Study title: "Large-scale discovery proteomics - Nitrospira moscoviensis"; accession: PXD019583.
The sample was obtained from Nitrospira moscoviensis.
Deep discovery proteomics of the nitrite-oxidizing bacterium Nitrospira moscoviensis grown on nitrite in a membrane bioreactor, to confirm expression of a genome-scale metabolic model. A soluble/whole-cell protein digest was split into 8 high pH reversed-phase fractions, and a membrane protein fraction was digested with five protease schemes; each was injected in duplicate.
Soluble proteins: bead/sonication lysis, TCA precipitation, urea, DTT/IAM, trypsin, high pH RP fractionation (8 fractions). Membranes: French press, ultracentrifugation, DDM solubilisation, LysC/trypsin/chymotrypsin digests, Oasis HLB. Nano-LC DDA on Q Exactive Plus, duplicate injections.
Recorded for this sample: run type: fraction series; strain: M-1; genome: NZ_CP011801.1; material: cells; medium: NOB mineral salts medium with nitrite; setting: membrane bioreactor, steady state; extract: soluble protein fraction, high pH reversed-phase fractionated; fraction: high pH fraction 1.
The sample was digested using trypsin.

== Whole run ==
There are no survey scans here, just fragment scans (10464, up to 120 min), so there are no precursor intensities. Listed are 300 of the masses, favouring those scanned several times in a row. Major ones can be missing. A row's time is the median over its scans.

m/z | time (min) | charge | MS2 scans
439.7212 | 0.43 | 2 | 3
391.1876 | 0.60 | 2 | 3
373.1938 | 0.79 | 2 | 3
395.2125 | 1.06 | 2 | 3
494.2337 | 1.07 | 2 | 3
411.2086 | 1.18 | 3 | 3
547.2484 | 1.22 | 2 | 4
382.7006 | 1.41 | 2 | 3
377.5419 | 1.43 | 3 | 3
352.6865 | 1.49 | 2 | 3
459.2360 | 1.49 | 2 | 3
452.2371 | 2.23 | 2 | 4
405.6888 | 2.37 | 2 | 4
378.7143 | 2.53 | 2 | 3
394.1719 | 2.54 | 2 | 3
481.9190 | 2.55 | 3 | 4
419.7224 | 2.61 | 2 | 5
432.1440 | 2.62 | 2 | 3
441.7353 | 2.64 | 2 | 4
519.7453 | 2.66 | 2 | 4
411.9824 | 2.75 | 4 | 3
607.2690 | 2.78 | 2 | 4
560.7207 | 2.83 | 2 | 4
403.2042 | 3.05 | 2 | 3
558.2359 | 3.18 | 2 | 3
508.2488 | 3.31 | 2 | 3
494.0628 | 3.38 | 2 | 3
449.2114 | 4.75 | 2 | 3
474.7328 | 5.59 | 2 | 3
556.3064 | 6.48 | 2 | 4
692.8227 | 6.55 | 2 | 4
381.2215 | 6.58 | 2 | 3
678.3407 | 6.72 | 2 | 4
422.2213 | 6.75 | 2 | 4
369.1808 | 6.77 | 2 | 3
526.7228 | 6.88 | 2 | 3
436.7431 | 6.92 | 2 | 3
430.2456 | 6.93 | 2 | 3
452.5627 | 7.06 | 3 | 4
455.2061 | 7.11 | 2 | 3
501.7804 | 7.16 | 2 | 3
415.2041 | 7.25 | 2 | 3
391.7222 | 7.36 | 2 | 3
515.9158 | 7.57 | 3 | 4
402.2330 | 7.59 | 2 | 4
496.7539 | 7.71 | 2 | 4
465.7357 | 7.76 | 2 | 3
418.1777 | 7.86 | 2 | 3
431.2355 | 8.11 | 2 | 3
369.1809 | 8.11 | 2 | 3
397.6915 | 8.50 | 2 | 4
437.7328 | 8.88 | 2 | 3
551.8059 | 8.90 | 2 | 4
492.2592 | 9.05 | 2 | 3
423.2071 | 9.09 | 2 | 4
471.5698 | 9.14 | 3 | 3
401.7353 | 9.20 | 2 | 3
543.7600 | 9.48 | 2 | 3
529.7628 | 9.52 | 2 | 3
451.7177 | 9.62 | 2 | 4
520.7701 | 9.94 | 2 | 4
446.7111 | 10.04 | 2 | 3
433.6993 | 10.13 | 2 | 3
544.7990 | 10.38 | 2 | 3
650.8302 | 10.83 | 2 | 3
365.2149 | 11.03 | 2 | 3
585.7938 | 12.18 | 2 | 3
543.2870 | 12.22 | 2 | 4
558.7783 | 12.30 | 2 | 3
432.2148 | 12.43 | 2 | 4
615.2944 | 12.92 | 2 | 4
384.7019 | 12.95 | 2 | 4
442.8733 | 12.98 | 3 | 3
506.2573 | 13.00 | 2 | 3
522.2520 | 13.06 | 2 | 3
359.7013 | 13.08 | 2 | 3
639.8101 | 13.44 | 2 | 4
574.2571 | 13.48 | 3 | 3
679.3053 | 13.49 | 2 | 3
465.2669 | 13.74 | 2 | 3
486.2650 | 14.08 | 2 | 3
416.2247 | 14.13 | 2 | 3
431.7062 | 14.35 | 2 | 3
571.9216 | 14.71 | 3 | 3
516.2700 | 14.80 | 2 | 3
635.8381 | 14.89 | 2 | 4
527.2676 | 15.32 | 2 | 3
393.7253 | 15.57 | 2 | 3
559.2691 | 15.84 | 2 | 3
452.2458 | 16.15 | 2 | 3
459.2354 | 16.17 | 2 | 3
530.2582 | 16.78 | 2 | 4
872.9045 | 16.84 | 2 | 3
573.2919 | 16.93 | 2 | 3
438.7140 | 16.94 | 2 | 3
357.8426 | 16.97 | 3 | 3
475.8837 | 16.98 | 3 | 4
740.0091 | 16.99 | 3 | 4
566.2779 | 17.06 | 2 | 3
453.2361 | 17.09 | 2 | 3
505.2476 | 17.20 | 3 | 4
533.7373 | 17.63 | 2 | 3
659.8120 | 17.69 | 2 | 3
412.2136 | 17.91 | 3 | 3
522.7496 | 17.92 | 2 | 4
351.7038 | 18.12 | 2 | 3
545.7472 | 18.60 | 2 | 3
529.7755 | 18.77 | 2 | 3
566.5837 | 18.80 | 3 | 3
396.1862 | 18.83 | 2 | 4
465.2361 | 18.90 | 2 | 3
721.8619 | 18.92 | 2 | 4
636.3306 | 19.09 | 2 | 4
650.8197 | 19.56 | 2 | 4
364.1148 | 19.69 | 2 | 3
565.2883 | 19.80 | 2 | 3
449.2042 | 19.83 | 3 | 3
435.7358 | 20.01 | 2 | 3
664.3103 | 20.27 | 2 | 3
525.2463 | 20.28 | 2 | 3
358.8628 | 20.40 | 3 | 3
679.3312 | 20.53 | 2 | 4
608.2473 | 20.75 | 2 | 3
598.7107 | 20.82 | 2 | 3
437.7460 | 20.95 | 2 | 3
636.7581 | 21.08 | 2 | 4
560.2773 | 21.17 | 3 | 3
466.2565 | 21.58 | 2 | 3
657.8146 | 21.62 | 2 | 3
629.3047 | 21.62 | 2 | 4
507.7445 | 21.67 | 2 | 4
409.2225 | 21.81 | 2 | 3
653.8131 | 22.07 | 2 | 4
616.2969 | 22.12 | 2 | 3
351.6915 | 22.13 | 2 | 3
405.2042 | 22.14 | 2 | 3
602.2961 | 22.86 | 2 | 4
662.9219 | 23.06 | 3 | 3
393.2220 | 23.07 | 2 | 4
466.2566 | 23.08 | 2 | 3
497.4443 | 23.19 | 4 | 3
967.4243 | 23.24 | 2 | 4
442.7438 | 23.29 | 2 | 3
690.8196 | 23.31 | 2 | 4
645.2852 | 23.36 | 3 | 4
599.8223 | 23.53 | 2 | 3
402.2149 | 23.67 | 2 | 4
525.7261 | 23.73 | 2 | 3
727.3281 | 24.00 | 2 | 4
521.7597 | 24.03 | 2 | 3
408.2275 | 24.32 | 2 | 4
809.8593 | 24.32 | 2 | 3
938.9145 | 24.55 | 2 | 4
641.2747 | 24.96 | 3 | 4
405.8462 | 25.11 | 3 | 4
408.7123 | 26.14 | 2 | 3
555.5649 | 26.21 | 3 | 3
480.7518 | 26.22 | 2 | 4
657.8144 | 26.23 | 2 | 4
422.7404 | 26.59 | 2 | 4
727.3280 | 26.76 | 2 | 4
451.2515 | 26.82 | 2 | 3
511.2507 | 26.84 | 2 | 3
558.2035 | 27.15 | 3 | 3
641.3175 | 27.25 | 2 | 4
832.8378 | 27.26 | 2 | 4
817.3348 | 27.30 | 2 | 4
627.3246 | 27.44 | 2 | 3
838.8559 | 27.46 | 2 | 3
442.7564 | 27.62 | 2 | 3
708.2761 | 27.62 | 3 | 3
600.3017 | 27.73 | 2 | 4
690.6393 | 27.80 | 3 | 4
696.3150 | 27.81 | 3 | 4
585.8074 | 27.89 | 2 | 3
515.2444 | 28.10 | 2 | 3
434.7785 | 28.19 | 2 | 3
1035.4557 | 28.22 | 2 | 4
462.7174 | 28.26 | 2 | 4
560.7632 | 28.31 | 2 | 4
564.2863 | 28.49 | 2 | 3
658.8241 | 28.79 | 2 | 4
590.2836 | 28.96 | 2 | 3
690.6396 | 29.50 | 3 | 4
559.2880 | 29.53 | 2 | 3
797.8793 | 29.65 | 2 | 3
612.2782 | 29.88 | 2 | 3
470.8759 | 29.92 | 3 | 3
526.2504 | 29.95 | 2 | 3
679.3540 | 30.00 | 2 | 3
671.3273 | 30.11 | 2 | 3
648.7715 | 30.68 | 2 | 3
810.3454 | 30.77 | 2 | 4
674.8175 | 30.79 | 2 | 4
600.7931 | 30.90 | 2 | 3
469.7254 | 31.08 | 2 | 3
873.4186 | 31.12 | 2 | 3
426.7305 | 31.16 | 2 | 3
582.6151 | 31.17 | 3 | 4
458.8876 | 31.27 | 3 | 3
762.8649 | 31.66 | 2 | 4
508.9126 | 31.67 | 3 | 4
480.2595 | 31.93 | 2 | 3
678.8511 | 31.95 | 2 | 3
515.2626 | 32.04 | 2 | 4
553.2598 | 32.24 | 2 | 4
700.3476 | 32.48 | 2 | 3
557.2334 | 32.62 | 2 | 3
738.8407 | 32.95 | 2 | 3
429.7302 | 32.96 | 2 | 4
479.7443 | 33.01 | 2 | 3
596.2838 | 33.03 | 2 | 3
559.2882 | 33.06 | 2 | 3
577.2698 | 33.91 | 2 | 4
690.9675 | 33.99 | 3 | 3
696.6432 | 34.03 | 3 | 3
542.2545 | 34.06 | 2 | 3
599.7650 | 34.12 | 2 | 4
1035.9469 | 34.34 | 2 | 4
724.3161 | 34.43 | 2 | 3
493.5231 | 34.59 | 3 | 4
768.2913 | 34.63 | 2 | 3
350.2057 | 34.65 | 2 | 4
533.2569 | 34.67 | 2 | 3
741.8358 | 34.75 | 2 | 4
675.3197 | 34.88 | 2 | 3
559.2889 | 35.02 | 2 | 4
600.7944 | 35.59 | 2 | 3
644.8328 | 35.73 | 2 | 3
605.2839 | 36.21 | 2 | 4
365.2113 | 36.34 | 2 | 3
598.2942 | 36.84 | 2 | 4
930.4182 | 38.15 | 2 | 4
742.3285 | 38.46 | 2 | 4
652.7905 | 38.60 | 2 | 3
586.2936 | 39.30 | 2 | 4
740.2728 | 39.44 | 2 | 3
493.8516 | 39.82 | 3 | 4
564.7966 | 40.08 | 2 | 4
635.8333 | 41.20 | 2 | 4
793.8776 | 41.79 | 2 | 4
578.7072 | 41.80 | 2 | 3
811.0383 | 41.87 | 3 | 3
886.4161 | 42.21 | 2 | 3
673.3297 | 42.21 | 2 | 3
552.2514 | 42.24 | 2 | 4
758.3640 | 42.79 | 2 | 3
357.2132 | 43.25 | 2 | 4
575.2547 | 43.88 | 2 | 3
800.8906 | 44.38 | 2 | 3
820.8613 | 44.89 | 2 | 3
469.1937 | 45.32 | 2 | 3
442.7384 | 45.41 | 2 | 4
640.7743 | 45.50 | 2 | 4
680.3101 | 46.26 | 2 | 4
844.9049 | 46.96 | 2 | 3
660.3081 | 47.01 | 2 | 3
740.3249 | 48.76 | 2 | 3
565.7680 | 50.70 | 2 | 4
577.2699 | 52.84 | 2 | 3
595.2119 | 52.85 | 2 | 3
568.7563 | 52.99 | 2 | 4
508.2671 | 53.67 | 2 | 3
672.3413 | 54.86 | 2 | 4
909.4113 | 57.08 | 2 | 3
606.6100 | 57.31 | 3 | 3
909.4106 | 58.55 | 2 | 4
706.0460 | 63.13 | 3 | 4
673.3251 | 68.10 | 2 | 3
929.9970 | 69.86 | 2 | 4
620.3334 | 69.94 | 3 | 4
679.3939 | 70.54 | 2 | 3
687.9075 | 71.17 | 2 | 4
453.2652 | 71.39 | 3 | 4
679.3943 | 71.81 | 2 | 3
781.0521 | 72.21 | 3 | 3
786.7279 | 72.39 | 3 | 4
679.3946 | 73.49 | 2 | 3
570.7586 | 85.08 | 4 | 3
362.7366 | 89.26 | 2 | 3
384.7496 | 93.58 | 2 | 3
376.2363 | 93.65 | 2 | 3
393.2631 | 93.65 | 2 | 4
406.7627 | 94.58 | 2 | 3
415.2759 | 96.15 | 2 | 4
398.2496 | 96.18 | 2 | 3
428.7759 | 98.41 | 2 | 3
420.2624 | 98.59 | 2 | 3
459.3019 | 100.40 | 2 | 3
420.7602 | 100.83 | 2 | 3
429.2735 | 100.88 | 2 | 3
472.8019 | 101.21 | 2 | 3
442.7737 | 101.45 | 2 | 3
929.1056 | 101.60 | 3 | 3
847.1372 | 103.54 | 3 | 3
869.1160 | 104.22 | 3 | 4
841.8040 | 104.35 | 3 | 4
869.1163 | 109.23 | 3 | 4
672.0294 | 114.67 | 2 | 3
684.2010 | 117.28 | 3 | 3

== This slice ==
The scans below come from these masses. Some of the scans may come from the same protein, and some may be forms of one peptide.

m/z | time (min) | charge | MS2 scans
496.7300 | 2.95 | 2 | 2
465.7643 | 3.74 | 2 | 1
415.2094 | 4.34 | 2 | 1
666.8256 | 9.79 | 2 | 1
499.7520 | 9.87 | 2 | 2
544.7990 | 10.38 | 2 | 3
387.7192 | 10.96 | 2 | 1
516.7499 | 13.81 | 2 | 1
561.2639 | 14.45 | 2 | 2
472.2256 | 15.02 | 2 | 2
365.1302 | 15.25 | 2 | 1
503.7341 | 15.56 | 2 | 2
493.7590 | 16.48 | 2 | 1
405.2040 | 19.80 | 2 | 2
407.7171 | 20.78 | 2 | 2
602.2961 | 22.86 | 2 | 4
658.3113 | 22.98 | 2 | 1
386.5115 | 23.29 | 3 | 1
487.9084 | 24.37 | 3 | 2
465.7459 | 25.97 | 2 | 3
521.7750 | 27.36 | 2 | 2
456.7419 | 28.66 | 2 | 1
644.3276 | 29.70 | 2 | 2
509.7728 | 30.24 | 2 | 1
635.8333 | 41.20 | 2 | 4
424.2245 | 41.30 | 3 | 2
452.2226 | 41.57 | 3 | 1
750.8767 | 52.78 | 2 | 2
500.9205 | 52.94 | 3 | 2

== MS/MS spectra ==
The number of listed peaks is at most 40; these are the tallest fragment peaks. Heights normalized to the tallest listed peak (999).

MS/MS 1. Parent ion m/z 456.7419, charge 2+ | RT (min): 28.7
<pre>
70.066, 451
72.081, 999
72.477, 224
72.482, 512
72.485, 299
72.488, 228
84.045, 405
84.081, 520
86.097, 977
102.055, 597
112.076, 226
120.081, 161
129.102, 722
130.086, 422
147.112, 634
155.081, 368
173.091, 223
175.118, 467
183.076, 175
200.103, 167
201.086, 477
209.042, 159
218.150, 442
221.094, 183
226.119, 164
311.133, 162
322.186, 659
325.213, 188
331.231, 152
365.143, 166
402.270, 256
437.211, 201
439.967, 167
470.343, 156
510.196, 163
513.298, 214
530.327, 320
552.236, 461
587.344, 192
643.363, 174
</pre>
Matches:
* [Gln->pyro-Glu]-QAAEQALAK (confident)
Protein: Chaperone protein ClpB (clpB, A0A0K2GCG7)
Assignments: 84.045 [a1]; 84.081 [immonium K-NH3]; 86.097 [immonium L/I]; 102.055 [immonium E]; 129.102 [y1-H2O]; 130.086 [y1-NH3]; 147.112 [y1]; 155.081 [a2]; 183.076 [b2]; 218.150 [y2]; 226.119 [a3]; 331.231 [y3]; 365.143 [b4-H2O]; 402.270 [y4]; 513.298 [y5-NH3]; 530.327 [y5]

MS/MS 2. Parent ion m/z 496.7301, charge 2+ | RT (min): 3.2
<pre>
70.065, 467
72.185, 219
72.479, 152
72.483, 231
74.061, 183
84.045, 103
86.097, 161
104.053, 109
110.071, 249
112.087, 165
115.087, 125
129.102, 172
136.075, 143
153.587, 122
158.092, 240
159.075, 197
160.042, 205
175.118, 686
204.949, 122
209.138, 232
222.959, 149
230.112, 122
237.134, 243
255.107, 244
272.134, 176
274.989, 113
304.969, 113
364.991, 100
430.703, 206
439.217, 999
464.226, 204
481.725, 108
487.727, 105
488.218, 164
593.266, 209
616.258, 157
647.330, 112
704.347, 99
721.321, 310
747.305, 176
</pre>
Matches:
* DRQESMAR (confident)
Protein: Biotin carboxylase (accC, A0A0K2GCB2)
Assignments: 84.045 [immonium E-H2O]; 104.053 [immonium M]; 112.087 [immonium R-NH3]; 158.092 [y1-NH3]; 175.118 [y1]; 255.107 [b2-NH3]; 272.134 [b2]; 430.703 [y7-NH3²⁺]; 439.217 [y7²⁺]; 464.226 [y4]; 487.727 [p-H2O²⁺]; 488.218 [p-NH3²⁺]; 593.266 [y5]; 616.258 [b5]; 721.321 [y6]; 747.305 [b6]

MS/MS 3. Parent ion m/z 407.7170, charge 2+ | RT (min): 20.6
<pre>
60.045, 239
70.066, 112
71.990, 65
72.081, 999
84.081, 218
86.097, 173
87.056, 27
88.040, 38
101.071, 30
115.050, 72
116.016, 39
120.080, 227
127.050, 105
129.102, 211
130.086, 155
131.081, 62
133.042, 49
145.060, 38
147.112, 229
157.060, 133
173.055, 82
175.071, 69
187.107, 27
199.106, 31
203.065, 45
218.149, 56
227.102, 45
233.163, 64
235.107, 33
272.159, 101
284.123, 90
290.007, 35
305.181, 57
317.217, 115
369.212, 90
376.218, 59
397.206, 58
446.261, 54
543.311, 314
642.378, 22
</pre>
Matches:
* GDVPEGLK (confident)
Protein: Chaperone protein ClpB (clpB, A0A0K2GCG7)
Assignments: 70.066 [immonium P]; 72.081 [immonium V]; 84.081 [immonium K-NH3]; 86.097 [immonium L/I]; 88.040 [immonium D]; 129.102 [y1-H2O]; 130.086 [y1-NH3]; 145.060 [a2]; 147.112 [y1]; 173.055 [b2]; 199.106 [int PE-CO]; 227.102 [int PE]; 272.159 [y5²⁺]; 284.123 [int PEG]; 317.217 [y3]; 397.206 [int PEGL]; 446.261 [y4]; 543.311 [y5]; 642.378 [y6]

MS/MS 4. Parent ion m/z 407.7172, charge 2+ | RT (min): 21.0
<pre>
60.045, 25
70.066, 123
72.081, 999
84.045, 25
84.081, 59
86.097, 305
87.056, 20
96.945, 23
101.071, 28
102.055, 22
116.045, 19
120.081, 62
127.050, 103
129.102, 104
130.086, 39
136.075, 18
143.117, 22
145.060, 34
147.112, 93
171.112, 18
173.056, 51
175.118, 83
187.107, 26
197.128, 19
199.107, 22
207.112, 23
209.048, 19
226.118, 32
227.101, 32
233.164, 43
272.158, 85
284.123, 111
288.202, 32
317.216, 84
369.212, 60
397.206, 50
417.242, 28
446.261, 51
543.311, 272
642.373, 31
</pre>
Same precursor as scan 3 and at about the same time. Shared peaks include scan 3's b2, y1, y3, y4, y5, y5²⁺ and y6.
Matches:
* GDVPEGLK (confident)
Protein: Chaperone protein ClpB (clpB, A0A0K2GCG7)
Assignments: 70.066 [immonium P]; 72.081 [immonium V]; 84.045 [immonium E-H2O]; 84.081 [immonium K-NH3]; 86.097 [immonium L/I]; 102.055 [immonium E]; 129.102 [y1-H2O]; 130.086 [y1-NH3]; 143.117 [int GL-CO]; 145.060 [a2]; 147.112 [y1]; 171.112 [int GL]; 173.056 [b2]; 197.128 [int VP]; 199.107 [int PE-CO]; 227.101 [int PE]; 272.158 [y5²⁺]; 284.123 [int PEG]; 317.216 [y3]; 397.206 [int PEGL]; 446.261 [y4]; 543.311 [y5]; 642.373 [y6]

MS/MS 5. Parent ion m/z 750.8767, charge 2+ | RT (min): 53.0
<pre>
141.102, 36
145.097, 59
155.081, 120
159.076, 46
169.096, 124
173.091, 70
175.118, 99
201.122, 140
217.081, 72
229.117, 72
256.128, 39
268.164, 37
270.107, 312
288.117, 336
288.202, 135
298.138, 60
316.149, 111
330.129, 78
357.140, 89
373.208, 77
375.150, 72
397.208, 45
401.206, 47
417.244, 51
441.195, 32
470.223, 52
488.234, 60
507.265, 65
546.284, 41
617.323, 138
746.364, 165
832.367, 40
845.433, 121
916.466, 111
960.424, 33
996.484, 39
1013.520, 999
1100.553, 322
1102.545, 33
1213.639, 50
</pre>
Matches:
* ATDLSPAVEAEEIR (confident)
Protein: Trigger factor (tig, A0A0K2G6S9)
Assignments: 141.102 [int PA-CO]; 145.097 [a2]; 155.081 [b2-H2O]; 169.096 [int PA]; 173.091 [b2]; 175.118 [y1]; 201.122 [int LS]; 217.081 [int TD]; 229.117 [int DL]; 256.128 [int SPA]; 268.164 [int PAV]; 270.107 [b3-H2O]; 288.117 [b3]; 288.202 [y2]; 298.138 [int DLS-H2O]; 316.149 [int DLS]; 330.129 [int EAE]; 373.208 [a4]; 397.208 [int PAVE]; 401.206 [b4]; 417.244 [y3]; 470.223 [b5-H2O]; 488.234 [b5]; 507.265 [y9²⁺]; 546.284 [y4]; 617.323 [y5]; 746.364 [y6]; 845.433 [y7]; 916.466 [y8]; 1013.520 [y9]; 1100.553 [y10]; 1213.639 [y11]

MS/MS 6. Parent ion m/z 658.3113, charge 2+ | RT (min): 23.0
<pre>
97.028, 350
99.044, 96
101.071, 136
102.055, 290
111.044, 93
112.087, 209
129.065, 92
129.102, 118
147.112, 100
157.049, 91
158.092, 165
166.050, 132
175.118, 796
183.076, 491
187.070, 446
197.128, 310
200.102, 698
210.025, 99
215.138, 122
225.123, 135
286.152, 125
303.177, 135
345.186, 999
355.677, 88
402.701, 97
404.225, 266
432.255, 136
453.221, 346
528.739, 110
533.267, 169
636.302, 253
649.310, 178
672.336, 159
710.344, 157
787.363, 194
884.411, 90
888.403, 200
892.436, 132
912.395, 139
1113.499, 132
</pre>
Matches:
* [Gln->pyro-Glu]-QIGETDRETQR (confident)
Protein: Valine--tRNA ligase (valS, A0A0K2GDE5)
Assignments: 101.071 [immonium Q]; 102.055 [immonium E]; 112.087 [immonium R-NH3]; 158.092 [y1-NH3]; 175.118 [y1]; 187.070 [int GE]; 197.128 [a2]; 225.123 [b2]; 286.152 [y2-NH3]; 303.177 [y2]; 345.186 [y5²⁺]; 402.701 [y6²⁺]; 404.225 [y3]; 453.221 [y7²⁺]; 533.267 [y4]; 649.310 [p-H2O²⁺]; 672.336 [y5-NH3]; 787.363 [y6-NH3]; 884.411 [a8]; 888.403 [y7-NH3]; 912.395 [b8]

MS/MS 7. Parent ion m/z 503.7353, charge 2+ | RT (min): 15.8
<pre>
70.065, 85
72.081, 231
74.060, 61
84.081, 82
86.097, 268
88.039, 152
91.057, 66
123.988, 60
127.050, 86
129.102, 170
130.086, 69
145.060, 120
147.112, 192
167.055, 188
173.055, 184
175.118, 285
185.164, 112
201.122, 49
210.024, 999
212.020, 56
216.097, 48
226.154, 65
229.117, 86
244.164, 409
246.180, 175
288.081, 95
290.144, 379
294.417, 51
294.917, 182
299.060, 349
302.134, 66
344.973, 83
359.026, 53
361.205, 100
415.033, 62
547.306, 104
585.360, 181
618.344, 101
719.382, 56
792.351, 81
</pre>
Matches:
* DGDTASVDVK (confident)
Protein: Chaperone protein ClpB (clpB, A0A0K2GCG7)
Assignments: 72.081 [immonium V]; 74.060 [immonium T]; 84.081 [immonium K-NH3]; 88.039 [a1]; 129.102 [y1-H2O]; 130.086 [y1-NH3]; 145.060 [a2]; 147.112 [y1]; 173.055 [b2]; 246.180 [y2]; 288.081 [b3]; 302.134 [int SVD]; 361.205 [y3]; 547.306 [y5]; 618.344 [y6]

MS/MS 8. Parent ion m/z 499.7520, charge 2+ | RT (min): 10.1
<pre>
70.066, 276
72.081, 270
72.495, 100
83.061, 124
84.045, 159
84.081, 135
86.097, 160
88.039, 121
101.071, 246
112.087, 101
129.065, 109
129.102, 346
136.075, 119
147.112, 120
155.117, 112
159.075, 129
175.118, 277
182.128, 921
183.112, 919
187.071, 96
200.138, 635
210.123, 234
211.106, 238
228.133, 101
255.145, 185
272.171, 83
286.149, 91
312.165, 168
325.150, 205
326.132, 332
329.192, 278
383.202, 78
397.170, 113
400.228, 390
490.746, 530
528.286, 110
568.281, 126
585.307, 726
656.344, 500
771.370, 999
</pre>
Matches:
* QVDAGQAGPR (confident)
Protein: Transcription termination/antitermination protein NusG (nusG, A0A0K2G9J3)
Assignments: 70.066 [immonium P]; 72.081 [immonium V]; 84.045 [immonium Q-NH3]; 88.039 [immonium D]; 101.071 [a1]; 112.087 [immonium R-NH3]; 129.065 [int AG]; 159.075 [int DA-CO]; 175.118 [y1]; 187.071 [int DA]; 200.138 [a2]; 210.123 [b2-H2O]; 211.106 [b2-NH3]; 228.133 [b2]; 255.145 [y2-NH3]; 272.171 [y2]; 312.165 [y3-NH3]; 325.150 [b3-H2O]; 326.132 [b3-NH3]; 329.192 [y3]; 383.202 [y4-NH3]; 397.170 [b4-NH3]; 400.228 [y4]; 490.746 [p-H2O²⁺]; 528.286 [y5]; 568.281 [y6-NH3]; 585.307 [y6]; 656.344 [y7]; 771.370 [y8]

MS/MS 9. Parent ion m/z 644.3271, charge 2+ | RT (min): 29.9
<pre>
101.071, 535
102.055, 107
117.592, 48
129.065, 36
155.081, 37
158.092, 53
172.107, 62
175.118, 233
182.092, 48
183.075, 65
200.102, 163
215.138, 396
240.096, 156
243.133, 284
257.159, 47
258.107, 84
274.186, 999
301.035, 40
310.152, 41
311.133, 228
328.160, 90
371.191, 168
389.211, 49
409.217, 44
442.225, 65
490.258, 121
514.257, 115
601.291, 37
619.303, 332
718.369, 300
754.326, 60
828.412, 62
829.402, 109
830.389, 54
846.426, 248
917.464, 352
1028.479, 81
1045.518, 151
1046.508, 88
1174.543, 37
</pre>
Matches:
* LEQAQVETDVR (confident)
Protein: Valine--tRNA ligase (valS, A0A0K2GDE5)
Assignments: 101.071 [immonium Q]; 102.055 [immonium E]; 158.092 [y1-NH3]; 172.107 [int QA-CO]; 175.118 [y1]; 200.102 [int QA]; 215.138 [a2]; 240.096 [int EQ-H2O]; 243.133 [b2]; 257.159 [y2-NH3]; 258.107 [int EQ]; 274.186 [y2]; 310.152 [y5²⁺]; 328.160 [int QAQ]; 371.191 [b3]; 389.211 [y3]; 442.225 [b4]; 490.258 [y4]; 514.257 [y9-H2O²⁺]; 601.291 [y5-H2O]; 619.303 [y5]; 718.369 [y6]; 828.412 [y7-H2O]; 829.402 [y7-NH3]; 846.426 [y7]; 917.464 [y8]; 1045.518 [y9]

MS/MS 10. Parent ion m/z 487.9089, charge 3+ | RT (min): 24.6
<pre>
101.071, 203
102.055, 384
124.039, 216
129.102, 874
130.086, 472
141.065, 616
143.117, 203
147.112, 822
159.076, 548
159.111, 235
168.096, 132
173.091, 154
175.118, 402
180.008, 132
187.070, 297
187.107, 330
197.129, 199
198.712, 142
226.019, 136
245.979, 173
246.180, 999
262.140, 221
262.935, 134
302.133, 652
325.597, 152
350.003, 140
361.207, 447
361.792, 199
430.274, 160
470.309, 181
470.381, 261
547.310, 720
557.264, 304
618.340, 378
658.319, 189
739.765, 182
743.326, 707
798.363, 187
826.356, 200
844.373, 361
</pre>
Against scan 7, this peptide measures about 455.25 Da heavier. The peaks in common include scan 7's y1, y2, y3, y5 and y6. Moved by the same mass: that scan's b3 to 743.326 (b7 here).
Matches:
* GELRDGDTASVDVK (confident)
Protein: Chaperone protein ClpB (clpB, A0A0K2GCG7)
Assignments: 102.055 [immonium E]; 129.102 [y1-H2O]; 130.086 [y1-NH3]; 147.112 [y1]; 159.076 [a2]; 159.111 [int SV-CO]; 173.091 [int TA]; 187.070 [b2]; 187.107 [int SV]; 246.180 [y2]; 302.133 [int SVD]; 361.207 [y3]; 547.310 [y5]; 618.340 [y6]; 743.326 [b7]; 826.356 [b8-H2O]; 844.373 [b8]

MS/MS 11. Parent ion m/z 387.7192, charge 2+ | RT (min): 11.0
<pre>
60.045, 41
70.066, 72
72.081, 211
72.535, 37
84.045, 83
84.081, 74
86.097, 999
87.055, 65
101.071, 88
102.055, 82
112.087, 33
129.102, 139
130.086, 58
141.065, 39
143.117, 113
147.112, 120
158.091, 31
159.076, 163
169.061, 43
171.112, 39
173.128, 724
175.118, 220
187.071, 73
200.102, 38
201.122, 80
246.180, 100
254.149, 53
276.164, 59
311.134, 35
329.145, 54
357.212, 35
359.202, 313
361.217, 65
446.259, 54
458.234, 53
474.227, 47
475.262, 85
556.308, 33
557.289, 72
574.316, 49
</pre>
Matches:
* SLQAEVK (fairly confident)
Protein: Antitoxin FitA-like ribbon-helix-helix domain-containing protein (NITMOv2_2790, A0A0K2GEA6)
Assignments: 60.045 [a1]; 72.081 [immonium V]; 84.045 [immonium E-H2O]; 84.081 [immonium K-NH3]; 86.097 [immonium L/I]; 101.071 [immonium Q]; 102.055 [immonium E]; 129.102 [y1-H2O]; 130.086 [y1-NH3]; 147.112 [y1]; 173.128 [a2]; 200.102 [int QA]; 201.122 [b2]; 246.180 [y2]; 311.134 [int QAE-H2O]; 329.145 [int QAE]; 357.212 [y3-H2O]; 446.259 [y4]; 556.308 [y5-H2O]; 557.289 [y5-NH3]; 574.316 [y5]

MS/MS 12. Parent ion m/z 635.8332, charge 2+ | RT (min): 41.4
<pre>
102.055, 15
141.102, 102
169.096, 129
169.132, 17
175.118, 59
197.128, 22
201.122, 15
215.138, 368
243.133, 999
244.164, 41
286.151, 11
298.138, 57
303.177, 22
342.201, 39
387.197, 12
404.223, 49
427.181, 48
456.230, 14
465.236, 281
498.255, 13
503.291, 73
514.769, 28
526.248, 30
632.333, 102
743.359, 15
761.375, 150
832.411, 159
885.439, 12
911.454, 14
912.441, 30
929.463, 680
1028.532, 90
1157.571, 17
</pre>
Matches:
* IEVPAEEVTQR (confident)
Protein: Trigger factor (tig, A0A0K2G6S9)
Assignments: 102.055 [immonium E]; 141.102 [int PA-CO]; 169.096 [int PA]; 169.132 [int VP-CO]; 175.118 [y1]; 197.128 [int VP]; 201.122 [int VT]; 215.138 [a2]; 243.133 [b2]; 286.151 [y2-NH3]; 298.138 [int PAE]; 303.177 [y2]; 342.201 [b3]; 387.197 [y3-NH3]; 404.223 [y3]; 427.181 [int PAEE]; 456.230 [y8-H2O²⁺]; 465.236 [y8²⁺]; 503.291 [y4]; 514.769 [y9²⁺]; 526.248 [int PAEEV]; 632.333 [y5]; 743.359 [y6-H2O]; 761.375 [y6]; 832.411 [y7]; 911.454 [y8-H2O]; 912.441 [y8-NH3]; 929.463 [y8]; 1028.532 [y9]; 1157.571 [y10]

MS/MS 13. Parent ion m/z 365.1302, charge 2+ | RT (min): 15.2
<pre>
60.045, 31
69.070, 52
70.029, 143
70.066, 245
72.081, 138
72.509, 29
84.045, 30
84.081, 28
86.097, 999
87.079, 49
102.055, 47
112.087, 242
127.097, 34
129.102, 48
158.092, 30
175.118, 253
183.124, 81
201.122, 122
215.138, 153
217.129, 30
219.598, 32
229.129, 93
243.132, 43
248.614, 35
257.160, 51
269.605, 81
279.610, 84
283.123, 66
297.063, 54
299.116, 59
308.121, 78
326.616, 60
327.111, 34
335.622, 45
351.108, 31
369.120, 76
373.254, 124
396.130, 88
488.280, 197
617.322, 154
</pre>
Matches: not identified

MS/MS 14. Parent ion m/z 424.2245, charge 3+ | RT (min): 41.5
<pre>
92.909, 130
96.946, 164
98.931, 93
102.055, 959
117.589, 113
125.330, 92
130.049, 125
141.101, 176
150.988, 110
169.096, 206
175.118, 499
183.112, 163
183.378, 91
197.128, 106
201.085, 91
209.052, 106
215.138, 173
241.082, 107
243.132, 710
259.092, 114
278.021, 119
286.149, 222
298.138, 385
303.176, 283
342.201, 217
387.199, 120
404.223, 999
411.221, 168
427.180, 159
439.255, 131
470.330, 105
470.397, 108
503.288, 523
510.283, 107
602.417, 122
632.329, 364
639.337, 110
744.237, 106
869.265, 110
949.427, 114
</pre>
Same neutral mass as scan 12, in a different charge state and at about the same time. The peaks in common include that scan's b2, b3, y1, y2, y3, y4 and y5.
Matches:
* IEVPAEEVTQR (confident)
Protein: Trigger factor (tig, A0A0K2G6S9)
Assignments: 102.055 [immonium E]; 141.101 [int PA-CO]; 169.096 [int PA]; 175.118 [y1]; 197.128 [int VP]; 201.085 [int AE]; 215.138 [a2]; 241.082 [int EE-H2O]; 243.132 [b2]; 259.092 [int EE]; 286.149 [y2-NH3]; 298.138 [int PAE]; 303.176 [y2]; 342.201 [b3]; 387.199 [y3-NH3]; 404.223 [y3]; 427.180 [int PAEE]; 439.255 [b4]; 503.288 [y4]; 510.283 [b5]; 632.329 [y5]; 639.337 [b6]

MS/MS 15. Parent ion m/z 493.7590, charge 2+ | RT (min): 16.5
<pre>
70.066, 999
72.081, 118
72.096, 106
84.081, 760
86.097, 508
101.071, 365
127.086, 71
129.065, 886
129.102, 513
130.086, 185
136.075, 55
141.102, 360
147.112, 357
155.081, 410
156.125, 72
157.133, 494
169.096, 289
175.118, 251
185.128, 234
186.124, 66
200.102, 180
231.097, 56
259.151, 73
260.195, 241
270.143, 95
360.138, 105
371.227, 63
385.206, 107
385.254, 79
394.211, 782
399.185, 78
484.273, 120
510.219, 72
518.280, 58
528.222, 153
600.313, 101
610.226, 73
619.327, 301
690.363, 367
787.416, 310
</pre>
Matches:
* GAAPATEELK (confident)
Protein: DUF4261 domain-containing protein (NITMOv2_4327, A0A0K2GIA8)
Assignments: 70.066 [immonium P]; 84.081 [immonium K-NH3]; 86.097 [immonium L/I]; 101.071 [a2]; 129.065 [b2]; 129.102 [y1-H2O]; 130.086 [y1-NH3]; 141.102 [int AP-CO]; 147.112 [y1]; 169.096 [int AP]; 200.102 [b3]; 231.097 [int TE]; 260.195 [y2]; 270.143 [int PAT]; 360.138 [int TEE]; 371.227 [y3-H2O]; 385.206 [y7-H2O²⁺]; 394.211 [y7²⁺]; 399.185 [int PATE]; 518.280 [y4]; 619.327 [y5]; 690.363 [y6]; 787.416 [y7]

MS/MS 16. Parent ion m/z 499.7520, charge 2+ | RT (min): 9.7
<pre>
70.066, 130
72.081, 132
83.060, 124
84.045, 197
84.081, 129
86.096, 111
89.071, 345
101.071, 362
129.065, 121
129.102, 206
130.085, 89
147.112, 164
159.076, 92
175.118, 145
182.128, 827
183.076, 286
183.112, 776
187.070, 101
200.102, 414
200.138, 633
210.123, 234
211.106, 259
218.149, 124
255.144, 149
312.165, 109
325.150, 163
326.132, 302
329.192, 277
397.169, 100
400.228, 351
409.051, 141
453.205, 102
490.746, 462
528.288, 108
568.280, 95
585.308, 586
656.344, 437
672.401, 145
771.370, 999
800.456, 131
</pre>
The same precursor as scan 8 and at about the same time. Shared peaks include scan 8's y1, y3, y4, y5, y6, y7 and y8.
Matches:
* QVDAGQAGPR (confident)
Protein: Transcription termination/antitermination protein NusG (nusG, A0A0K2G9J3)
Assignments: 70.066 [immonium P]; 72.081 [immonium V]; 84.045 [immonium Q-NH3]; 101.071 [a1]; 129.065 [int AG]; 159.076 [int DA-CO]; 175.118 [y1]; 187.070 [int DA]; 200.102 [int QA]; 200.138 [a2]; 210.123 [b2-H2O]; 211.106 [b2-NH3]; 255.144 [y2-NH3]; 312.165 [y3-NH3]; 325.150 [b3-H2O]; 326.132 [b3-NH3]; 329.192 [y3]; 397.169 [b4-NH3]; 400.228 [y4]; 453.205 [b5-H2O]; 490.746 [p-H2O²⁺]; 528.288 [y5]; 568.280 [y6-NH3]; 585.308 [y6]; 656.344 [y7]; 771.370 [y8]

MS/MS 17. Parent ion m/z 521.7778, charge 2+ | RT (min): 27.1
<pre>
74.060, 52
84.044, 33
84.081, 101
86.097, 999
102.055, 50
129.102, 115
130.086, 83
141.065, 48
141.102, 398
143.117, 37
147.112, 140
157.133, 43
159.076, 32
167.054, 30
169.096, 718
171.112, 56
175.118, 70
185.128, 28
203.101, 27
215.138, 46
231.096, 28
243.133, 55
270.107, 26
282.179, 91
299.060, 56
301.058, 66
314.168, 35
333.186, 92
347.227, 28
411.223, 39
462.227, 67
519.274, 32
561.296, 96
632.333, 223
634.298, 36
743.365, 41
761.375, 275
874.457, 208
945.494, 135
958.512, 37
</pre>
Matches:
* PAIEAVETGR (confident)
Protein: Valine--tRNA ligase (valS, A0A0K2GDE5)
Assignments: 74.060 [immonium T]; 84.044 [immonium E-H2O]; 86.097 [immonium L/I]; 102.055 [immonium E]; 141.065 [int TG-H2O]; 141.102 [a2]; 143.117 [int AV-CO]; 157.133 [int AI-CO]; 159.076 [int TG]; 169.096 [b2]; 171.112 [int AV]; 175.118 [y1]; 185.128 [int AI]; 203.101 [int ET-CO]; 215.138 [int IE-CO]; 231.096 [int ET]; 243.133 [int IE]; 282.179 [b3]; 314.168 [int AIE]; 333.186 [y3]; 411.223 [b4]; 462.227 [y4]; 561.296 [y5]; 632.333 [y6]; 743.365 [y7-H2O]; 761.375 [y7]; 874.457 [y8]; 945.494 [y9]

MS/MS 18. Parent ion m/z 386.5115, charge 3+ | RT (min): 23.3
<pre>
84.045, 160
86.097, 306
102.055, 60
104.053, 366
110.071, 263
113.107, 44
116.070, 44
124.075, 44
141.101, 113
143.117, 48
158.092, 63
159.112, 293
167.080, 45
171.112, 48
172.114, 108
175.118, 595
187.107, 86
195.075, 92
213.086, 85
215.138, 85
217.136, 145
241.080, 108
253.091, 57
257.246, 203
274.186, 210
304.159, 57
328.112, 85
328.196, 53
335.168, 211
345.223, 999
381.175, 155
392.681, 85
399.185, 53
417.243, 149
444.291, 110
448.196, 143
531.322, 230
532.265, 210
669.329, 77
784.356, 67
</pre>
Matches:
* MLEDHDIER (confident)
Protein: PPM-type phosphatase domain-containing protein (NITMOv2_1451, A0A0K2GAA2)
Assignments: 84.045 [immonium E-H2O]; 86.097 [immonium L/I]; 102.055 [immonium E]; 104.053 [immonium M]; 110.071 [immonium H]; 158.092 [y1-NH3]; 175.118 [y1]; 217.136 [a2]; 253.091 [int DH]; 304.159 [y2]; 335.168 [y5²⁺]; 392.681 [y6²⁺]; 417.243 [y3]; 448.196 [y7-H2O²⁺]; 532.265 [y4]; 669.329 [y5]; 784.356 [y6]

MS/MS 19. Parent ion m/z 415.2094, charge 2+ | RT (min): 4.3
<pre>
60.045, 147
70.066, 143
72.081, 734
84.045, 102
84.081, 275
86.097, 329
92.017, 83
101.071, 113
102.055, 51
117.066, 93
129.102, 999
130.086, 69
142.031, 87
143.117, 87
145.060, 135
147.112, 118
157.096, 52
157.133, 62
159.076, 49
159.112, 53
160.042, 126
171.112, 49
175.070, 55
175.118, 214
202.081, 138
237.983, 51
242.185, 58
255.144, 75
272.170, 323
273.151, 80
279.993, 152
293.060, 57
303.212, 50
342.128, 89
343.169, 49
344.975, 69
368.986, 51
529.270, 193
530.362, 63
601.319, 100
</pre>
Matches:
* SGGVQEPR (confident)
Protein: Transcriptional regulator (NITMOv2_4136, A0A0K2GHS5)
Assignments: 60.045 [a1]; 70.066 [immonium P]; 72.081 [immonium V]; 84.045 [immonium E-H2O]; 101.071 [immonium Q]; 102.055 [immonium E]; 117.066 [a2]; 145.060 [b2]; 175.118 [y1]; 202.081 [b3]; 255.144 [y2-NH3]; 272.170 [y2]; 529.270 [y4]

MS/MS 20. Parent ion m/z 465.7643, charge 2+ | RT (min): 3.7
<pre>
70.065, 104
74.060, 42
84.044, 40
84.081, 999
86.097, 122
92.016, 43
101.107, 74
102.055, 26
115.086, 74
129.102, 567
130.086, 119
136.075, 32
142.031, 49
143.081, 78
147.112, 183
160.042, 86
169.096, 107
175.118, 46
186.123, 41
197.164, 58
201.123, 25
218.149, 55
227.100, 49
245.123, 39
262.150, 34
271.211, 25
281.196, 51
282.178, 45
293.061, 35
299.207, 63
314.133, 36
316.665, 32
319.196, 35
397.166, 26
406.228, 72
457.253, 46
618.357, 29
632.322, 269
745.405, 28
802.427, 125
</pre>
Matches:
* KGLPESTAK (confident)
Protein: DUF4261 domain-containing protein (NITMOv2_4327, A0A0K2GIA8)
Assignments: 70.065 [immonium P]; 74.060 [immonium T]; 84.044 [immonium E-H2O]; 84.081 [immonium K-NH3]; 86.097 [immonium L/I]; 101.107 [a1]; 102.055 [immonium E]; 129.102 [y1-H2O]; 130.086 [y1-NH3]; 147.112 [y1]; 169.096 [b2-NH3]; 186.123 [b2]; 201.123 [y2-NH3]; 218.149 [y2]; 227.100 [int PE]; 271.211 [a3]; 281.196 [b3-H2O]; 282.178 [b3-NH3]; 299.207 [b3]; 314.133 [int PES]; 316.665 [y6²⁺]; 319.196 [y3]; 406.228 [y4]; 457.253 [p-NH3²⁺]; 632.322 [y6]; 745.405 [y7]; 802.427 [y8]

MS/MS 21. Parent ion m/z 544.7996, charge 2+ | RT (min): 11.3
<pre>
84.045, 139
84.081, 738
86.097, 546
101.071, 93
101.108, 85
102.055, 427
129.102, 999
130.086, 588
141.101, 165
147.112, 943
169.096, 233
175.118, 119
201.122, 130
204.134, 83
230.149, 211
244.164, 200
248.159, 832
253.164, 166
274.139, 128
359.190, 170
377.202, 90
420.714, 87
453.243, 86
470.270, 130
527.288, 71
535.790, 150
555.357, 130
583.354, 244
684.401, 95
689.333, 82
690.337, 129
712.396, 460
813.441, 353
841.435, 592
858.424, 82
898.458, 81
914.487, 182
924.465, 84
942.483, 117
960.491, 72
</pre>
Matches:
* IREAIEETK (confident)
Protein: Chaperone protein ClpB (clpB, A0A0K2GCG7)
Assignments: 84.045 [immonium E-H2O]; 84.081 [immonium K-NH3]; 86.097 [immonium L/I]; 101.108 [immonium K]; 102.055 [immonium E]; 129.102 [y1-H2O]; 130.086 [y1-NH3]; 147.112 [y1]; 230.149 [y2-H2O]; 248.159 [y2]; 253.164 [b2-NH3]; 359.190 [y3-H2O]; 377.202 [y3]; 453.243 [b4-NH3]; 470.270 [b4]; 535.790 [p-H2O²⁺]; 555.357 [a5]; 583.354 [b5]; 684.401 [a6]; 712.396 [b6]; 813.441 [a7]; 841.435 [b7]; 914.487 [a8]; 942.483 [b8]

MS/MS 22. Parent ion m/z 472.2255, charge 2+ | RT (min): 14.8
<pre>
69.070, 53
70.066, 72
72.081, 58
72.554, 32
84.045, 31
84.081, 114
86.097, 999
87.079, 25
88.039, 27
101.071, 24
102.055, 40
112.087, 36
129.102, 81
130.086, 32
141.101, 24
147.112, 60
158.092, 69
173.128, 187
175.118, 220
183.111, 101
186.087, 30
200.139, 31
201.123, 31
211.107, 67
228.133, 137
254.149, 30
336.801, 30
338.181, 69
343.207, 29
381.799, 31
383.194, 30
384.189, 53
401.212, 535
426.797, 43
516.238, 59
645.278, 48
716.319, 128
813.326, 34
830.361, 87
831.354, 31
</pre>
Matches:
* INAEDPER (confident)
Protein: Biotin carboxylase (accC, A0A0K2GCB2)
Assignments: 70.066 [immonium P]; 84.045 [immonium E-H2O]; 86.097 [immonium L/I]; 88.039 [immonium D]; 102.055 [immonium E]; 112.087 [immonium R-NH3]; 158.092 [y1-NH3]; 175.118 [y1]; 186.087 [int NA]; 200.139 [a2]; 211.107 [b2-NH3]; 228.133 [b2]; 384.189 [y3-NH3]; 401.212 [y3]; 516.238 [y4]; 645.278 [y5]; 716.319 [y6]; 813.326 [y7-NH3]; 830.361 [y7]

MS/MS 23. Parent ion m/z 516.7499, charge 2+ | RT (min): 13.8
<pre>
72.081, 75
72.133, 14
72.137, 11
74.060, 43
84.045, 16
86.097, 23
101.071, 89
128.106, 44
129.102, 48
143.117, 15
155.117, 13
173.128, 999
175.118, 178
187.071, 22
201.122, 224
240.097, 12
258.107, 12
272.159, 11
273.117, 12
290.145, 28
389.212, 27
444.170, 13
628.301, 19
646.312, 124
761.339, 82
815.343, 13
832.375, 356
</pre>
Matches:
* TVADEQVDR (confident)
Protein: Trigger factor (tig, A0A0K2G6S9)
Assignments: 72.081 [immonium V]; 74.060 [a1]; 84.045 [immonium E-H2O]; 101.071 [immonium Q]; 173.128 [a2]; 175.118 [y1]; 187.071 [int AD]; 201.122 [b2]; 240.097 [int EQ-H2O]; 258.107 [int EQ]; 272.159 [b3]; 273.117 [y2-NH3]; 290.145 [y2]; 389.212 [y3]; 444.170 [int ADEQ]; 628.301 [y5-H2O]; 646.312 [y5]; 761.339 [y6]; 815.343 [y7-NH3]; 832.375 [y7]

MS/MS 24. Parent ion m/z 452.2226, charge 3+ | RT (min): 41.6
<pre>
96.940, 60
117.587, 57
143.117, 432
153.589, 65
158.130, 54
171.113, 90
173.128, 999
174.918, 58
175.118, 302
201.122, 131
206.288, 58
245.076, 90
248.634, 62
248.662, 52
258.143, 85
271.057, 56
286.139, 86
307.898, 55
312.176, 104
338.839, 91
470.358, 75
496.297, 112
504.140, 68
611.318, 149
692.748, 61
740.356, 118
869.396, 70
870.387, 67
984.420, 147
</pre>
Matches:
* SLGLDEEDAIHR (confident)
Protein: Cytoskeleton protein RodZ-like C-terminal domain-containing protein (NITMOv2_3687, A0A0K2GGV8)
Assignments: 143.117 [int LG-CO]; 171.113 [int LG]; 173.128 [a2]; 175.118 [y1]; 201.122 [b2]; 245.076 [int DE]; 258.143 [b3]; 286.139 [int GLD]; 312.176 [y2]; 496.297 [y4]; 611.318 [y5]; 740.356 [y6]; 869.396 [y7]; 984.420 [y8]

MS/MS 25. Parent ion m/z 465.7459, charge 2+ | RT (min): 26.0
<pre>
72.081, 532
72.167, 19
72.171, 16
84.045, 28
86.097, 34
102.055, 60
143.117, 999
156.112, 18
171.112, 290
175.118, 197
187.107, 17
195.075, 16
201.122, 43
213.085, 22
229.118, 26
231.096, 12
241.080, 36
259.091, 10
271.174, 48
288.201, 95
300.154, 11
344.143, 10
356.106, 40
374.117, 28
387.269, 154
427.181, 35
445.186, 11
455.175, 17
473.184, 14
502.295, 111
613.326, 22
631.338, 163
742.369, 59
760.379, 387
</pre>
Matches:
* AVEEDVIR (confident)
Protein: Trigger factor (tig, A0A0K2G6S9)
Assignments: 72.081 [immonium V]; 84.045 [immonium E-H2O]; 86.097 [immonium L/I]; 102.055 [immonium E]; 143.117 [a2]; 171.112 [b2]; 175.118 [y1]; 201.122 [int VE-CO]; 229.118 [int VE]; 231.096 [int EE-CO]; 241.080 [int EE-H2O]; 259.091 [int EE]; 271.174 [y2-NH3]; 288.201 [y2]; 300.154 [b3]; 344.143 [int EDV]; 356.106 [int EED-H2O]; 374.117 [int EED]; 387.269 [y3]; 473.184 [int VEED]; 502.295 [y4]; 613.326 [y5-H2O]; 631.338 [y5]; 742.369 [y6-H2O]; 760.379 [y6]

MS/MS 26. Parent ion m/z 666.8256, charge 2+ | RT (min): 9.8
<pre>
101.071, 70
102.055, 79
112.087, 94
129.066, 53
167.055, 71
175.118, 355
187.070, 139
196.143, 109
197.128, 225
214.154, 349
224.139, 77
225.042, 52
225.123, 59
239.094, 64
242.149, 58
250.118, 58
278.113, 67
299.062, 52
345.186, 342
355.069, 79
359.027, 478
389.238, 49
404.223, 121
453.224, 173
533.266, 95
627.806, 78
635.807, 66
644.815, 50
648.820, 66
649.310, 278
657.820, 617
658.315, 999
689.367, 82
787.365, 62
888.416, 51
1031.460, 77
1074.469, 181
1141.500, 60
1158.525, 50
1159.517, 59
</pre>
Against scan 6, the neutral mass is about 17.03 Da heavier. Recurring here: scan 6's y1, y3, y4, y5²⁺ and y7²⁺. Moved by the same mass: scan 6's b2 to 242.149.
Matches:
* QIGETDRETQR (confident)
Protein: Valine--tRNA ligase (valS, A0A0K2GDE5)
Assignments: 101.071 [a1]; 102.055 [immonium E]; 112.087 [immonium R-NH3]; 175.118 [y1]; 187.070 [int GE]; 214.154 [a2]; 224.139 [b2-H2O]; 225.123 [b2-NH3]; 242.149 [b2]; 345.186 [y5²⁺]; 404.223 [y3]; 453.224 [y7²⁺]; 533.266 [y4]; 657.820 [p-H2O²⁺]; 658.315 [p-NH3²⁺]; 689.367 [y5]; 787.365 [y6-NH3]; 888.416 [y7-NH3]; 1074.469 [y9-NH3]; 1141.500 [b10-NH3]; 1158.525 [b10]

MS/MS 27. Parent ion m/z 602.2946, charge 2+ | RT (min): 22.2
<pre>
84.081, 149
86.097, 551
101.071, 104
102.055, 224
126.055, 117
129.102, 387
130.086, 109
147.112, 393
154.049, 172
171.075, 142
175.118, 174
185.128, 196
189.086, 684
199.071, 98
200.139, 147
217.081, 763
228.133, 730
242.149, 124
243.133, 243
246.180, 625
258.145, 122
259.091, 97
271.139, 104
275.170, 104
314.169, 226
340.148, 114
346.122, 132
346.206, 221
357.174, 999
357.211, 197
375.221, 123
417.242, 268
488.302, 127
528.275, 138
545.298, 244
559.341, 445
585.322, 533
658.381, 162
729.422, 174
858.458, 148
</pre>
Matches:
* SEEEALQAAQK (confident)
Protein: Biotin carboxylase (accC, A0A0K2GCB2)
Assignments: 84.081 [immonium K-NH3]; 86.097 [immonium L/I]; 101.071 [immonium Q]; 102.055 [immonium E]; 129.102 [y1-H2O]; 130.086 [y1-NH3]; 147.112 [y1]; 189.086 [a2]; 199.071 [b2-H2O]; 217.081 [b2]; 258.145 [y2-NH3]; 271.139 [int QAA]; 275.170 [y2]; 314.169 [int EAL]; 346.122 [b3]; 346.206 [y3]; 417.242 [y4]; 528.275 [y5-NH3]; 545.298 [y5]; 658.381 [y6]; 729.422 [y7]; 858.458 [y8]

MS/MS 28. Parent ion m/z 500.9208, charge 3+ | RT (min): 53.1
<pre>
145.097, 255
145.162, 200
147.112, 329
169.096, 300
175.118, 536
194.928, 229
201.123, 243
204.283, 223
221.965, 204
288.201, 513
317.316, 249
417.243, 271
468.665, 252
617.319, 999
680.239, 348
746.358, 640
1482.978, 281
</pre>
Same neutral mass as scan 5, at another charge and at about the same time. Shared peaks include that scan's y1, y2, y3, y5 and y6.
Matches:
* ATDLSPAVEAEEIR (fairly confident)
Protein: Trigger factor (tig, A0A0K2G6S9)
Assignments: 145.097 [a2]; 169.096 [int PA]; 175.118 [y1]; 201.123 [int LS]; 288.201 [y2]; 417.243 [y3]; 617.319 [y5]; 746.358 [y6]

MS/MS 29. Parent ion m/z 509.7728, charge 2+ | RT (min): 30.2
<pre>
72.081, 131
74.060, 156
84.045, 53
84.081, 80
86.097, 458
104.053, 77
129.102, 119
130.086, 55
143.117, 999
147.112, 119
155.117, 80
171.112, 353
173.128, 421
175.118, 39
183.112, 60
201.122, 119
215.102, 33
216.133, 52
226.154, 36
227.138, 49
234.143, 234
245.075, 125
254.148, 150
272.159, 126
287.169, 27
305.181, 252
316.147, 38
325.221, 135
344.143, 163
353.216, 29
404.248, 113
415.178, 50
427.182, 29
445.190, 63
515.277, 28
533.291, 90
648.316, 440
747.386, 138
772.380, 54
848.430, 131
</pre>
Matches:
* GLTVDEVASK (confident)
Protein: Cytoskeleton protein RodZ-like C-terminal domain-containing protein (NITMOv2_3687, A0A0K2GGV8)
Assignments: 72.081 [immonium V]; 74.060 [immonium T]; 84.045 [immonium E-H2O]; 84.081 [immonium K-NH3]; 86.097 [immonium L/I]; 129.102 [y1-H2O]; 130.086 [y1-NH3]; 143.117 [a2]; 147.112 [y1]; 171.112 [b2]; 173.128 [int TV-CO]; 183.112 [int TV-H2O]; 201.122 [int TV]; 215.102 [int VD]; 216.133 [y2-H2O]; 234.143 [y2]; 245.075 [int DE]; 254.148 [b3-H2O]; 272.159 [b3]; 287.169 [y3-H2O]; 305.181 [y3]; 316.147 [y6-NH3²⁺]; 344.143 [int VDE]; 353.216 [b4-H2O]; 404.248 [y4]; 415.178 [int DEVA]; 445.190 [int TVDE]; 515.277 [y5-H2O]; 533.291 [y5]; 648.316 [y6]; 747.386 [y7]; 848.430 [y8]

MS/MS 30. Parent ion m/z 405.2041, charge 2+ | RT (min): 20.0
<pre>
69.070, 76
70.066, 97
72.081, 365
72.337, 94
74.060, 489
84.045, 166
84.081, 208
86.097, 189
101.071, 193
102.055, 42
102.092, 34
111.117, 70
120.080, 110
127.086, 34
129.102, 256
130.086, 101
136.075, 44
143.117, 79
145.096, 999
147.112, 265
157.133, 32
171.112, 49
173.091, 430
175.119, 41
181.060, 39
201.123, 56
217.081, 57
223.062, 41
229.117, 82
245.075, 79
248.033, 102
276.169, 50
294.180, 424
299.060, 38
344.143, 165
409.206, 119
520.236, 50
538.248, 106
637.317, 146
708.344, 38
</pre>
Matches:
* TAVEDFK (confident)
Protein: Sulfopyruvate decarboxylase, alpha subunit (comD, A0A0K2G8W0)
Assignments: 72.081 [immonium V]; 74.060 [a1]; 84.045 [immonium E-H2O]; 84.081 [immonium K-NH3]; 102.055 [immonium E]; 120.080 [immonium F]; 129.102 [y1-H2O]; 130.086 [y1-NH3]; 143.117 [int AV-CO]; 145.096 [a2]; 147.112 [y1]; 171.112 [int AV]; 173.091 [b2]; 201.123 [int VE-CO]; 217.081 [int ED-CO]; 229.117 [int VE]; 245.075 [int ED]; 276.169 [y2-H2O]; 294.180 [y2]; 344.143 [int VED]; 409.206 [y3]; 520.236 [y4-H2O]; 538.248 [y4]; 637.317 [y5]

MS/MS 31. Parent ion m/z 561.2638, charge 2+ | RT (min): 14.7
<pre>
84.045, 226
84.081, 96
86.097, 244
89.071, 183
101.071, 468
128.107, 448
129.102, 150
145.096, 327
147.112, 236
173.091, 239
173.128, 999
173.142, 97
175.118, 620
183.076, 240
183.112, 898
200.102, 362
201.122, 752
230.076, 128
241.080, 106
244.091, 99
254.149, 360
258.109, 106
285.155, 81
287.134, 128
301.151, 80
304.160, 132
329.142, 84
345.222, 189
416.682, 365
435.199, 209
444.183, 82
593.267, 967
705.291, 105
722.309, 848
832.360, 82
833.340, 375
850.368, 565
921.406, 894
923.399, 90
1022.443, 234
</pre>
Matches:
* VTAQEGTMER (confident)
Protein: PilZ domain-containing protein (NITMOv2_0417, A0A0K2G7C0)
Assignments: 84.045 [immonium E-H2O]; 101.071 [immonium Q]; 145.096 [int TA-CO]; 173.091 [int TA]; 173.128 [a2]; 175.118 [y1]; 183.112 [b2-H2O]; 200.102 [int AQ]; 201.122 [b2]; 254.149 [b3-H2O]; 258.109 [int QE]; 287.134 [y2-NH3]; 301.151 [int TAQ]; 304.160 [y2]; 329.142 [int AQE]; 416.682 [y7-H2O²⁺]; 435.199 [y3]; 593.267 [y5]; 722.309 [y6]; 832.360 [y7-H2O]; 833.340 [y7-NH3]; 850.368 [y7]; 921.406 [y8]; 1022.443 [y9]

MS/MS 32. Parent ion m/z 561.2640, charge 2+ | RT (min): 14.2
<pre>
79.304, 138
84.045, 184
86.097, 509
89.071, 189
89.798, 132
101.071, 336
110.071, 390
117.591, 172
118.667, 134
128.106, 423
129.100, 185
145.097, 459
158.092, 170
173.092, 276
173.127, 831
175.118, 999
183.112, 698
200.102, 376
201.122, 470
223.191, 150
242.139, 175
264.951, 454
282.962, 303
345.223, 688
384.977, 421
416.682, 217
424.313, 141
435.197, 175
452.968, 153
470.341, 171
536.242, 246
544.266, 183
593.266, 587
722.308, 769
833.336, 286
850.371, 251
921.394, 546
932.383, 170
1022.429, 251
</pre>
Same precursor as scan 31 and at about the same time. Recurring here: scan 31's b2, y1, y3, y5, y6, y7, y8 and y9.
Matches:
* VTAQEGTMER (confident)
Protein: PilZ domain-containing protein (NITMOv2_0417, A0A0K2G7C0)
Assignments: 84.045 [immonium E-H2O]; 101.071 [immonium Q]; 145.097 [int TA-CO]; 158.092 [y1-NH3]; 173.092 [int TA]; 173.127 [a2]; 175.118 [y1]; 183.112 [b2-H2O]; 200.102 [int AQ]; 201.122 [b2]; 416.682 [y7-H2O²⁺]; 435.197 [y3]; 536.242 [y4]; 593.266 [y5]; 722.308 [y6]; 833.336 [y7-NH3]; 850.371 [y7]; 921.394 [y8]; 1022.429 [y9]

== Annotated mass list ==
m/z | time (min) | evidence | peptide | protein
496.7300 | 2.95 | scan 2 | DRQESMAR | accC
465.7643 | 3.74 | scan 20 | KGLPESTAK | DUF4261 domain-containing protein (A0A0K2GIA8)
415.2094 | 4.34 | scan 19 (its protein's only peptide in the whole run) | SGGVQEPR | Transcriptional regulator (A0A0K2GHS5) (rests on one peptide)
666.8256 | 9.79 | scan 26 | QIGETDRETQR | valS
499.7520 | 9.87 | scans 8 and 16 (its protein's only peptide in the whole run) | QVDAGQAGPR | nusG (rests on one peptide)
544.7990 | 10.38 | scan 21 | IREAIEETK | clpB
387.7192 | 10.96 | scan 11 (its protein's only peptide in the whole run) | SLQAEVK | Antitoxin FitA-like ribbon-helix-helix domain-containing protein (A0A0K2GEA6) (rests on one peptide)
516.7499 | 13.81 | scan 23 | TVADEQVDR | tig
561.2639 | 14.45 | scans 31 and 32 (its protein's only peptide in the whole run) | VTAQEGTMER | PilZ domain-containing protein (A0A0K2G7C0) (rests on one peptide)
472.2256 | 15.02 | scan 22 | INAEDPER | accC
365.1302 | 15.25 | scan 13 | no label | -
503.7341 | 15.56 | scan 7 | DGDTASVDVK | clpB
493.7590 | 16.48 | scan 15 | GAAPATEELK | DUF4261 domain-containing protein (A0A0K2GIA8)
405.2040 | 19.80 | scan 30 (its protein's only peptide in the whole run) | TAVEDFK | comD (rests on one peptide)
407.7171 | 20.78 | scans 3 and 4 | GDVPEGLK | clpB
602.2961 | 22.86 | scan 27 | SEEEALQAAQK | accC
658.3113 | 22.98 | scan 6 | [Gln->pyro-Glu]-QIGETDRETQR | valS
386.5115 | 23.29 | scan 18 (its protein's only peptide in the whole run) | MLEDHDIER | PPM-type phosphatase domain-containing protein (A0A0K2GAA2) (rests on one peptide)
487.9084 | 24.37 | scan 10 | GELRDGDTASVDVK | clpB
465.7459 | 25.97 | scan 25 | AVEEDVIR | tig
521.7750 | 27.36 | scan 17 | PAIEAVETGR | valS
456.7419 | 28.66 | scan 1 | [Gln->pyro-Glu]-QAAEQALAK | clpB
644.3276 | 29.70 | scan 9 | LEQAQVETDVR | valS
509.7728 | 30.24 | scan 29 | GLTVDEVASK | Cytoskeleton protein RodZ-like C-terminal domain-containing protein (A0A0K2GGV8)
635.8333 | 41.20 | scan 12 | IEVPAEEVTQR | tig
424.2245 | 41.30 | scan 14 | IEVPAEEVTQR | tig
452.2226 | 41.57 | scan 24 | SLGLDEEDAIHR | Cytoskeleton protein RodZ-like C-terminal domain-containing protein (A0A0K2GGV8)
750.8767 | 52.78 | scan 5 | ATDLSPAVEAEEIR | tig
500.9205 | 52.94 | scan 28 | ATDLSPAVEAEEIR | tig

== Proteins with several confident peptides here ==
- Scans 1, 3, 4, 7, 10 and 21: 5 peptides of Chaperone protein ClpB (clpB, A0A0K2GCG7). These scans cover residues 62-70, 225-232, 474-482 and 840-853 of its 865 residues.
- Scans 2, 22 and 27: 3 peptides of Biotin carboxylase (accC, A0A0K2GCB2). These scans cover residues 140-150, 339-346 and 394-401 of its 446 residues.
- Scans 5, 12, 14, 23, 25 and 28: 4 peptides of Trigger factor (tig, A0A0K2G6S9). These scans cover residues 19-29, 63-70, 138-146 and 337-350 of its 440 residues.
- Scans 6, 9, 17 and 26: 3 peptides of Valine--tRNA ligase (valS, A0A0K2GDE5). These scans cover residues 312-322, 385-394 and 854-864 of its 913 residues.
- Scans 15 and 20: 2 peptides of DUF4261 domain-containing protein (NITMOv2_4327, A0A0K2GIA8). These scans cover residues 24-33 and 187-195 of its 249 residues.
- Scans 24 and 29: 2 peptides of Cytoskeleton protein RodZ-like C-terminal domain-containing protein (NITMOv2_3687, A0A0K2GGV8). These scans cover residues 16-25 and 60-71 of its 305 residues.